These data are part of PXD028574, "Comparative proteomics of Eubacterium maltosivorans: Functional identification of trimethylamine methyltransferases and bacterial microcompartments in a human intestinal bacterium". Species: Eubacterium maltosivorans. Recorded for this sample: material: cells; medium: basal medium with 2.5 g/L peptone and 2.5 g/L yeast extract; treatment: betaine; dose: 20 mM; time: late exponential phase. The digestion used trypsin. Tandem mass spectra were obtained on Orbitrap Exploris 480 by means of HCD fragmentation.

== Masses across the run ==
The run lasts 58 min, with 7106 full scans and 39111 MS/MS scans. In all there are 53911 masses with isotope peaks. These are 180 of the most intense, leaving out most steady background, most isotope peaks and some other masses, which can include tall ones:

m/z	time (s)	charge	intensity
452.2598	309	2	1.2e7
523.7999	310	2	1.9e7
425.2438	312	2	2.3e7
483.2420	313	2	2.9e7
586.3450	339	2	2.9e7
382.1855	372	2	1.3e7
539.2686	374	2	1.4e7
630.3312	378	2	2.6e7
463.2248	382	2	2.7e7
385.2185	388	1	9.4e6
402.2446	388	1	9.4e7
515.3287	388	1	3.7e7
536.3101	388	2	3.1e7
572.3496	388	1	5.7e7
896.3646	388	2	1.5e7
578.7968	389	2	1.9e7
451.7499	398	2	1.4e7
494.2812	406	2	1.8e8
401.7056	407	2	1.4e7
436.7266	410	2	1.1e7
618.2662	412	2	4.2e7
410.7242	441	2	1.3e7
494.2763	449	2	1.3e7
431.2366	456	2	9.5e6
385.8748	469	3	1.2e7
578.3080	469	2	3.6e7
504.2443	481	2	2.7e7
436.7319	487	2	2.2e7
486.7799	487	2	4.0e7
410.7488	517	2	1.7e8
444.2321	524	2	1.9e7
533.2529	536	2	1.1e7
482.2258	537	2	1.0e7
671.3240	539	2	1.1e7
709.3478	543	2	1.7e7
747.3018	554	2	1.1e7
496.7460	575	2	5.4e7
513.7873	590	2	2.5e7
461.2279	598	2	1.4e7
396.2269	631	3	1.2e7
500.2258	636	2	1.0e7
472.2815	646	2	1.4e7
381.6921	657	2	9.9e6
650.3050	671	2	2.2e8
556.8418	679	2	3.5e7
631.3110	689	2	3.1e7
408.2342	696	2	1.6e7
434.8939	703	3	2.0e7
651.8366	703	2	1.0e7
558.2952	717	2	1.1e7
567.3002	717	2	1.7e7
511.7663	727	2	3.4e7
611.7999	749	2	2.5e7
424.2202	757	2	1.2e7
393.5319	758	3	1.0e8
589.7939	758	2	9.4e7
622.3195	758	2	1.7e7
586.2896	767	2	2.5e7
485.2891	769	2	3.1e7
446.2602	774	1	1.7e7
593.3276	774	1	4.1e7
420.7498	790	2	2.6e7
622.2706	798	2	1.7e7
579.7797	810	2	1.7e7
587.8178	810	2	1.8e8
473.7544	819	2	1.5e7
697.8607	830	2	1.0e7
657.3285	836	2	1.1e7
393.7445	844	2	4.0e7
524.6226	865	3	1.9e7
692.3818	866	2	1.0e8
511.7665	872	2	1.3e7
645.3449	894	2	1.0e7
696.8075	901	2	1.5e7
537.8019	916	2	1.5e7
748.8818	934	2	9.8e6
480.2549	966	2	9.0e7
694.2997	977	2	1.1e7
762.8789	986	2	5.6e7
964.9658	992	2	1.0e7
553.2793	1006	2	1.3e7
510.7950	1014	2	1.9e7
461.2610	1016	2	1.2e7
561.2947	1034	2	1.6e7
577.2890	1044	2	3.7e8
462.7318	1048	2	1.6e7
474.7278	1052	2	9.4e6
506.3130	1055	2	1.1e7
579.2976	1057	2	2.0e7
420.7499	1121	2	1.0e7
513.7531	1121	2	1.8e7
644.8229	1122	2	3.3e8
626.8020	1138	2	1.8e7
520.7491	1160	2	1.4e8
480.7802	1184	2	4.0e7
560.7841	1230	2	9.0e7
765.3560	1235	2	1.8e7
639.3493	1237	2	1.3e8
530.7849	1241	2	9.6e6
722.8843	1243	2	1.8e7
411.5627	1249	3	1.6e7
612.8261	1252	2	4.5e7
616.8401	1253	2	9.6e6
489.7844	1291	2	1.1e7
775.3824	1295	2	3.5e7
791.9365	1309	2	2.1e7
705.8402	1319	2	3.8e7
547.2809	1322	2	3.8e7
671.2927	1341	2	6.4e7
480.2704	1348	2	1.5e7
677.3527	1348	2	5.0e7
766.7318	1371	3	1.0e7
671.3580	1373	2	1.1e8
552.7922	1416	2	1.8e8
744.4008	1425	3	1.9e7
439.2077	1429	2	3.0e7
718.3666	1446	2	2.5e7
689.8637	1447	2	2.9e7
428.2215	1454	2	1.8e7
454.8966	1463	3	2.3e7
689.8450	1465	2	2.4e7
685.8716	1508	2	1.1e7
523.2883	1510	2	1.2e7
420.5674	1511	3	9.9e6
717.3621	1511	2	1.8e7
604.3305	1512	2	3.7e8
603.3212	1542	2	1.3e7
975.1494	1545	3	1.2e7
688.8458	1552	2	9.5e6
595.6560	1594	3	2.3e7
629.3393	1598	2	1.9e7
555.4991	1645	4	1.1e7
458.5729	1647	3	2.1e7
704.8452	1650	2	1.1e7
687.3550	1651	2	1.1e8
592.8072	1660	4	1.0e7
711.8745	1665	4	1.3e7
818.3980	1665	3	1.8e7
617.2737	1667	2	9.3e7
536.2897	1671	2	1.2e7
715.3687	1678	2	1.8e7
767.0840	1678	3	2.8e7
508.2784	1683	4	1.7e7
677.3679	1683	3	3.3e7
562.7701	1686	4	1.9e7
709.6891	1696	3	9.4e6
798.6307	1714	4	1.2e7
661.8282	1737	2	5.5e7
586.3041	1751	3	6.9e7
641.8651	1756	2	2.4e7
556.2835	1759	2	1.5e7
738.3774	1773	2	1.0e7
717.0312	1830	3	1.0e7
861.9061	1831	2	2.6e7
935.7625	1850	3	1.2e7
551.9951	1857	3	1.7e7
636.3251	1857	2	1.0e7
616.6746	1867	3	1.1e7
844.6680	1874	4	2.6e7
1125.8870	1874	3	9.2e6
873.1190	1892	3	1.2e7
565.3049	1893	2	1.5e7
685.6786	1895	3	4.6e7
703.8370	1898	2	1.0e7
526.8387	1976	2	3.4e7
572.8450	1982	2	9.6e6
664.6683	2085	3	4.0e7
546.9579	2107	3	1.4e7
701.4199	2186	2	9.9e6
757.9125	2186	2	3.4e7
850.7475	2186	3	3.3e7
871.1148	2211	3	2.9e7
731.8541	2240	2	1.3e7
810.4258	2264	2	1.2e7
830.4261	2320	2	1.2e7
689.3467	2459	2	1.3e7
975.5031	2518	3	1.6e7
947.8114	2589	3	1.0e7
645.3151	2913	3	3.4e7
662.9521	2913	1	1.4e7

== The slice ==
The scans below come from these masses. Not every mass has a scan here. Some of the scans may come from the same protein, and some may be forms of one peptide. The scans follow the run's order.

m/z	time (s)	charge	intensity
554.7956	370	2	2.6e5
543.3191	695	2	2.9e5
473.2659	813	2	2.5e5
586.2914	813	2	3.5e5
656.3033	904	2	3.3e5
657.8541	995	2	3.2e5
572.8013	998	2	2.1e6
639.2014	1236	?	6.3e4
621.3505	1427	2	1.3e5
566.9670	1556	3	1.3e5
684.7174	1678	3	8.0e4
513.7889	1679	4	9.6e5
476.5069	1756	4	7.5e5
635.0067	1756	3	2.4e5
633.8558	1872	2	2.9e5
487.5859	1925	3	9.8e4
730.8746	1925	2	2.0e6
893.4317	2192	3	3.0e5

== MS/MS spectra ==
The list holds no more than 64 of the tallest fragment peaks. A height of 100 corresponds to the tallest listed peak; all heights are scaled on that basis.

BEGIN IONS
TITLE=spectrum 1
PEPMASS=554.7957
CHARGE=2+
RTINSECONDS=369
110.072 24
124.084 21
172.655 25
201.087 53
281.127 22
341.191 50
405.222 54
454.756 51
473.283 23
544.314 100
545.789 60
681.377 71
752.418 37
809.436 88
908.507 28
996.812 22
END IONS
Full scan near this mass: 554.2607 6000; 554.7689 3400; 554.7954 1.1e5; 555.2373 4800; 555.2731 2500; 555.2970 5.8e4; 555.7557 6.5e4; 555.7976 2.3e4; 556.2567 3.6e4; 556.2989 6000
Annotated peaks: 473.283 (y4), 544.314 (y5 +A), 681.377 (y6 +H), 341.191 (y6(2+)), 752.418 (y7 +A), 809.436 (y8 +G), 405.222 (y8(2+)), 908.507 (y9 +V), 454.756 (y9(2+)), 201.087 (b2 +EA), 545.789 (prec-H2O(2+)), 110.072 (immonium H)
Best candidate: EAVGAHAANIR
Reliability: 0.99
Source protein: Large ribosomal subunit protein uL6 (rplF, A0A4P9C8I4)

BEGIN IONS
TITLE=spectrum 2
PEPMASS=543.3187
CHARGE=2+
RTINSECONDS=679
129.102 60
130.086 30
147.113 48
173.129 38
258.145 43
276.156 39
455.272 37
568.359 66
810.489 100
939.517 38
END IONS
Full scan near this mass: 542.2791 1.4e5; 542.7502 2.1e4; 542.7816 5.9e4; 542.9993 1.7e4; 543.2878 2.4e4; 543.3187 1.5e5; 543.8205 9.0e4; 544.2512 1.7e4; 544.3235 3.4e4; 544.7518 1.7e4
Annotated peaks: 147.113 (y1 +K), 276.156 (y2 +E), 455.272 (b4), 568.359 (b5 +I), 810.489 (b7 +LE), 939.517 (b8 +E), 129.102 (y1-H2O), 130.086 (y1-NH3), 258.145 (y2-H2O)
Best candidate: RVAQILEEK
Reliability: 0.99
Source protein: Dihydroxyacetone kinase subunit DhaK (CPZ25_014550, A0A4P9CD33)

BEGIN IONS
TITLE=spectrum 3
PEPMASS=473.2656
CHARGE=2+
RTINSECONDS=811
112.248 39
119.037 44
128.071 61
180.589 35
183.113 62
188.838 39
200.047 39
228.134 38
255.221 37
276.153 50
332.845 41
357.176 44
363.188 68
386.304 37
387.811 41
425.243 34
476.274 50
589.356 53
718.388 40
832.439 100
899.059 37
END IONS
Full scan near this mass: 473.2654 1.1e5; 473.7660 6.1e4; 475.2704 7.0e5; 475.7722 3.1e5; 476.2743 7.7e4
Annotated peaks: 276.153 (y2 +EK), 363.188 (y3 +S), 476.274 (y4 +L), 589.356 (y5 +I), 718.388 (y6 +E), 832.439 (y7 +N), 228.134 (b2 +LN), 357.176 (b3 +E)
Best candidate: LNEILSEK
Reliability: 0.99
Source protein: ATP-dependent Clp protease proteolytic subunit (clpP, A0A4P9CDD2)

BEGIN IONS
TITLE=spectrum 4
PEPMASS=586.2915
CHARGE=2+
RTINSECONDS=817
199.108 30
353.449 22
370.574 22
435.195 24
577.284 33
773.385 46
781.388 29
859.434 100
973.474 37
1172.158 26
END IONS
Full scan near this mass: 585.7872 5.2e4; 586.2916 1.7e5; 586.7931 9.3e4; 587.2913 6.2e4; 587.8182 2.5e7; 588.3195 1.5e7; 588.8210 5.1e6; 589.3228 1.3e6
Annotated peaks: 435.195 (y3 +C(+71.04)NK), 859.434 (y7), 973.474 (y8 +N), 199.108 (b2 +TP), 577.284 (prec-H2O(2+))
Best candidate: TPNPDVLC(+71.04)NK
Reliability: 0.40
Source protein: tRNA-specific 2-thiouridylase MnmA (mnmA, A0A4P9C7C0), if the peptide is right

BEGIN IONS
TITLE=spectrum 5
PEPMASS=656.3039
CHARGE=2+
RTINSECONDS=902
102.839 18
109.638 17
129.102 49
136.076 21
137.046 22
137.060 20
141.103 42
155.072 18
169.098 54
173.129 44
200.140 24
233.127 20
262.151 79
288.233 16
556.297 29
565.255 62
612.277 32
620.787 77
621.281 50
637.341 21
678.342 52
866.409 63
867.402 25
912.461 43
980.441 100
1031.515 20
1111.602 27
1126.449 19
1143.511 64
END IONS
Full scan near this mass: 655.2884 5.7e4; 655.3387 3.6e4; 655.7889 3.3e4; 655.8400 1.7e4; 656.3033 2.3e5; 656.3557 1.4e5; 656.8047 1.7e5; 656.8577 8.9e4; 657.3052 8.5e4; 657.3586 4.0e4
Annotated peaks: 262.151 (y2 +SR), 565.255 (y5 +STD), 678.342 (y6 +I), 866.409 (y8 +GM), 980.441 (y9 +N), 1143.511 (y10 +Y), 620.787 (y11(2+) +P), 169.098 (b2 +AP), 612.277 (y11-NH3(2+)), 141.103 (a2), 136.076 (immonium Y)
Best candidate: APYNGMISTDSR
Reliability: 0.99
Source protein: Carbohydrate kinase (CPZ25_020305, A0A4P9CD09)

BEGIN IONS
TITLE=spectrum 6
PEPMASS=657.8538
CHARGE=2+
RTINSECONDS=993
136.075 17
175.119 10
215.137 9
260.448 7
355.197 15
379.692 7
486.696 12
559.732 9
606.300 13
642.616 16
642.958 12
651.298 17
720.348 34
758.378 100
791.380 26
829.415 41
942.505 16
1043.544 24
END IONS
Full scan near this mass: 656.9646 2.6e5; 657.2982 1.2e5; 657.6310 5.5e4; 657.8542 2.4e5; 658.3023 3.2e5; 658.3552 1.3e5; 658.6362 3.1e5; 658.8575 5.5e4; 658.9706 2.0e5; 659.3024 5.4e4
Annotated peaks: 175.119 (y1 +R), 758.378 (y7), 379.692 (y7(2+)), 829.415 (y8 +A), 942.505 (y9 +L), 1043.544 (y10 +T), 355.197 (b4-H2O), 215.137 (int IT)
Best candidate: TGITLAPEAGTQR
Reliability: 0.90
Source protein: TIGR03960 family B12-binding radical SAM protein (CPZ25_003240, A0A4P9C6Z8)

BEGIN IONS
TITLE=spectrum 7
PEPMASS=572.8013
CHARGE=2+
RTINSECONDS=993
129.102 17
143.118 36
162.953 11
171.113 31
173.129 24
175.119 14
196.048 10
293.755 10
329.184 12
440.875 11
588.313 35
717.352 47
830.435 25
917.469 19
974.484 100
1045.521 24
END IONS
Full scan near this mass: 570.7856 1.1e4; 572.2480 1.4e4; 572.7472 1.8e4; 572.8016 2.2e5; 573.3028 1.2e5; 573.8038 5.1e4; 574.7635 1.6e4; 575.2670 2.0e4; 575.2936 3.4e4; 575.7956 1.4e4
Annotated peaks: 175.119 (y1 +R), 588.313 (y5), 717.352 (y6 +E), 830.435 (y7 +L), 917.469 (y8 +S), 974.484 (y9 +G), 1045.521 (y10 +A), 171.113 (b2 +VA), 143.118 (a2), 329.184 (int AGSL)
Best candidate: VAGSLENAIDR
Reliability: 0.99
Source protein: Lactate utilization protein (CPZ25_015360, A0A4P9CAM1)

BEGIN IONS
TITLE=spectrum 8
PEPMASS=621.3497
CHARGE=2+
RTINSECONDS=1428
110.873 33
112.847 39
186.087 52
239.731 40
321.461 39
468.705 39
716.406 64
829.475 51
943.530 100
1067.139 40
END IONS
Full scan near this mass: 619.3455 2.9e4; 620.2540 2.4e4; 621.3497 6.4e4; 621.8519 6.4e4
Annotated peaks: 716.406 (y6), 829.475 (y7 +I), 943.530 (y8 +N), 186.087 (b2 +NA)
Best candidate: NALNIQNVSLR
Reliability: 0.90
Source protein: Phage portal protein (CPZ25_007055, A0A4P9C6X8)

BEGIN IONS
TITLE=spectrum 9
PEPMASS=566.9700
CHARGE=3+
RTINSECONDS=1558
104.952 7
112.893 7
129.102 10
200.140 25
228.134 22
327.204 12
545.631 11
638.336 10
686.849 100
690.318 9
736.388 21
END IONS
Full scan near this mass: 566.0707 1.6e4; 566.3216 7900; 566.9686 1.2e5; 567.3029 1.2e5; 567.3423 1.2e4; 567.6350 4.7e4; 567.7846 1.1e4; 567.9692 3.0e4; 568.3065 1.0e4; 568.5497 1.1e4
Annotated peaks: 638.336 (y11(2+)), 686.849 (y12(2+) +P), 736.388 (y13(2+) +V), 228.134 (b2 +NL), 327.204 (b3 +V), 200.140 (a2)
Best candidate: NLVPMVIEQTGRGER
Reliability: 0.60
Source protein: ATP-dependent Clp protease proteolytic subunit (clpP, A0A4P9CDD2), if the peptide is right

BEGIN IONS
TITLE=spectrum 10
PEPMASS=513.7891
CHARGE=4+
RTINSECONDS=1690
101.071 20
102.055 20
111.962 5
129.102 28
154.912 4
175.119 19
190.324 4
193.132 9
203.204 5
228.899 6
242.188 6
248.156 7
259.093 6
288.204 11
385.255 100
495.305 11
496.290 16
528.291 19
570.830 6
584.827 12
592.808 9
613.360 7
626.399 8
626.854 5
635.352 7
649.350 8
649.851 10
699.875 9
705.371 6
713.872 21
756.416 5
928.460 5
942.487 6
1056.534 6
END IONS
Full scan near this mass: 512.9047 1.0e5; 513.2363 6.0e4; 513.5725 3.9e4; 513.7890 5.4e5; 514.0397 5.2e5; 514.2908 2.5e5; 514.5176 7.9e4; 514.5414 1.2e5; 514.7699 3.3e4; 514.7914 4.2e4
Annotated peaks: 175.119 (y1 +R), 288.204 (y2 +L), 385.255 (y3 +P), 193.132 (y3(2+)), 626.399 (y5 +IQ), 242.188 (b2 +LK), 942.487 (b8), 528.291 (b9(2+) +L), 584.827 (b10(2+) +L), 649.350 (b11(2+) +E), 713.872 (b12(2+) +E), 495.305 (y4-H2O), 496.290 (y4-NH3), 705.371 (b12-NH3(2+)), 259.093 (int EE), 101.071 (immonium Q), 102.055 (immonium E), 649.851 (b11(2+) isotope)
Best candidate: LKEQGKEELLEEIQPLR
Reliability: 0.99
Source protein: 5,10-methylenetetrahydrofolate reductase (CPZ25_011930, A0A4P9C970)

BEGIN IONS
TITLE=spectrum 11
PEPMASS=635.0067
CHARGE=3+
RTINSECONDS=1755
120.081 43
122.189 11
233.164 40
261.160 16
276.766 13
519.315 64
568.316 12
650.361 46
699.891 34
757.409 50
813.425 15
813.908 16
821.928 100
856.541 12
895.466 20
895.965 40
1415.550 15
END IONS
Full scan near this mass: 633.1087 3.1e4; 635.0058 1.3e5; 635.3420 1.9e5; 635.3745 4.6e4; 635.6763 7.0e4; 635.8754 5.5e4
Annotated peaks: 519.315 (y9(2+)), 650.361 (y11(2+) +FD), 699.891 (y12(2+) +V), 757.409 (y13(2+) +D), 821.928 (y14(2+) +E), 895.466 (y15(2+) +F), 261.160 (b2 +LF), 568.316 (y10-NH3(2+)), 813.425 (y14-NH3(2+)), 233.164 (a2), 120.081 (immonium F), 895.965 (y15(2+) isotope)
Best candidate: LFEDVFDGKVPERVPR
Reliability: 0.90
Source protein: Uroporphyrinogen decarboxylase (CPZ25_002775, A0A4P9C6Q8)

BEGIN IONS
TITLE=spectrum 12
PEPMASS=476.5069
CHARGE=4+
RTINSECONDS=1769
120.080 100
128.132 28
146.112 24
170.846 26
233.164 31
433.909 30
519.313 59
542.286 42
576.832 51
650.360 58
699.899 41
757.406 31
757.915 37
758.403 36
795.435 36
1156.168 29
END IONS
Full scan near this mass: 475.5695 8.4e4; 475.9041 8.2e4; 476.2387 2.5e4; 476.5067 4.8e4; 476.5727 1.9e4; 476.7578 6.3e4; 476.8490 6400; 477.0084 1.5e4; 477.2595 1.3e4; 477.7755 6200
The same neutral mass as scan 11, in a different charge state and at about the same time. The peaks in common include that scan's y9(2+), y11(2+), y12(2+) and y13(2+).
Annotated peaks: 519.313 (y9(2+)), 576.832 (y10(2+) +D), 650.360 (y11(2+) +F), 433.909 (y11(3+)), 699.899 (y12(2+) +V), 757.406 (y13(2+) +D), 233.164 (a2), 120.080 (immonium F), 757.915 (y13(2+) isotope)
Best candidate: LFEDVFDGKVPERVPR
Reliability: 0.90
Source protein: Uroporphyrinogen decarboxylase (CPZ25_002775, A0A4P9C6Q8)

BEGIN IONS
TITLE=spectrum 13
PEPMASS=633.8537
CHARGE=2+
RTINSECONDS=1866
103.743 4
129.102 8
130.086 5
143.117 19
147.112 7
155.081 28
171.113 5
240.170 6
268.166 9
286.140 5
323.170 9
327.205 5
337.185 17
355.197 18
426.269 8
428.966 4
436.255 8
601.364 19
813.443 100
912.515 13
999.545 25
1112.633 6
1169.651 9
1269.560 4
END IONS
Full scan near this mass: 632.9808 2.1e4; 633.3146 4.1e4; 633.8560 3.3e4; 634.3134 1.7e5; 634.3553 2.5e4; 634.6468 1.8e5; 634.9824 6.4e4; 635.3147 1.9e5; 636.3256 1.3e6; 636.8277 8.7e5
Annotated peaks: none
Best candidate: no reliable match

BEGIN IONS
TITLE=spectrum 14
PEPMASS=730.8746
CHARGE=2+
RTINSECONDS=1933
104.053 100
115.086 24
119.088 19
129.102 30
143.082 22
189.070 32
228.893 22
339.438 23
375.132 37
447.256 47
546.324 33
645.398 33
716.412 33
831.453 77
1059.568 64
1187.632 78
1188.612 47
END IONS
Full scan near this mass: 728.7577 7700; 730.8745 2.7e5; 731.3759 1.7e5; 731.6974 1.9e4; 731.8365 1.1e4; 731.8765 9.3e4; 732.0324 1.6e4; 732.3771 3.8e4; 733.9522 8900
Annotated peaks: 447.256 (y5), 546.324 (y6 +V), 645.398 (y7 +V), 831.453 (y9 +DA), 1059.568 (y11 +DL), 1187.632 (y13 +GA), 143.082 (b2 +AA), 129.102 (y1-H2O), 115.086 (a2), 189.070 (int MG), 375.132 (int MGAD), 104.053 (immonium M)
Best candidate: AAMGADLDAVVAAASK
Reliability: 0.90
Source protein: Dihydroxyacetone kinase subunit DhaK (CPZ25_014550, A0A4P9CD33)

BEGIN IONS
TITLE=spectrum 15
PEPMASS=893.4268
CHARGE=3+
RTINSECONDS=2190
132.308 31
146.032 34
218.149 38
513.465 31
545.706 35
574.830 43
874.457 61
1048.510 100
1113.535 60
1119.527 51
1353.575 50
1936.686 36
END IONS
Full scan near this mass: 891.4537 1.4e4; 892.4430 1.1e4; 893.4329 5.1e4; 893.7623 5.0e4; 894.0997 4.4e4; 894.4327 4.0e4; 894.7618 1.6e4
Annotated peaks: 218.149 (y2 +AK), 874.457 (y9), 1048.510 (y10 +C(+71.04)), 1119.527 (y11 +A), 1353.575 (y13 +CM), 1113.535 (b11)
Best candidate: EIKGELADADAVLCMAC(+71.04)GDGVQTVAK
Reliability: 0.40
Source protein: 5,10-methylenetetrahydrofolate reductase (CPZ25_011930, A0A4P9C970), if the peptide is right

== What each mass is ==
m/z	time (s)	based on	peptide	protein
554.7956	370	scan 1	EAVGAHAANIR	rplF
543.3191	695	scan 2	RVAQILEEK	Dihydroxyacetone kinase subunit DhaK (A0A4P9CD33)
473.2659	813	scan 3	LNEILSEK	clpP
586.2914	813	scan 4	TPNPDVLC(+71.04)NK (only a guess)	mnmA, if the peptide is right
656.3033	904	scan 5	APYNGMISTDSR	Carbohydrate kinase (A0A4P9CD09)
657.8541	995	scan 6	TGITLAPEAGTQR	TIGR03960 family B12-binding radical SAM protein (A0A4P9C6Z8)
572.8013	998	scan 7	VAGSLENAIDR	Lactate utilization protein (A0A4P9CAM1)
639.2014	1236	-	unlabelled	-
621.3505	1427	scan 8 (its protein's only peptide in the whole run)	NALNIQNVSLR	Phage portal protein (A0A4P9C6X8) (rests on one peptide)
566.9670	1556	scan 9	NLVPMVIEQTGRGER (uncertain)	clpP, if the peptide is right
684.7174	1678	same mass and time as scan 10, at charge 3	LKEQGKEELLEEIQPLR	5,10-methylenetetrahydrofolate reductase (A0A4P9C970)
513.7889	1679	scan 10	LKEQGKEELLEEIQPLR	5,10-methylenetetrahydrofolate reductase (A0A4P9C970)
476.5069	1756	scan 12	LFEDVFDGKVPERVPR	Uroporphyrinogen decarboxylase (A0A4P9C6Q8)
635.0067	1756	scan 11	LFEDVFDGKVPERVPR	Uroporphyrinogen decarboxylase (A0A4P9C6Q8)
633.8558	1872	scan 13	unlabelled	-
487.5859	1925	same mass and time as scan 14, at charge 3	AAMGADLDAVVAAASK	Dihydroxyacetone kinase subunit DhaK (A0A4P9CD33)
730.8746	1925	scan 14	AAMGADLDAVVAAASK	Dihydroxyacetone kinase subunit DhaK (A0A4P9CD33)
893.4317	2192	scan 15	EIKGELADADAVLCMAC(+71.04)GDGVQTVAK (only a guess)	5,10-methylenetetrahydrofolate reductase (A0A4P9C970), if the peptide is right

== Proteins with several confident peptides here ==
- Scans 2 and 14: 2 peptides of Dihydroxyacetone kinase subunit DhaK (CPZ25_014550, A0A4P9CD33). These scans cover residues 168-183 and 279-287 of its 336 residues.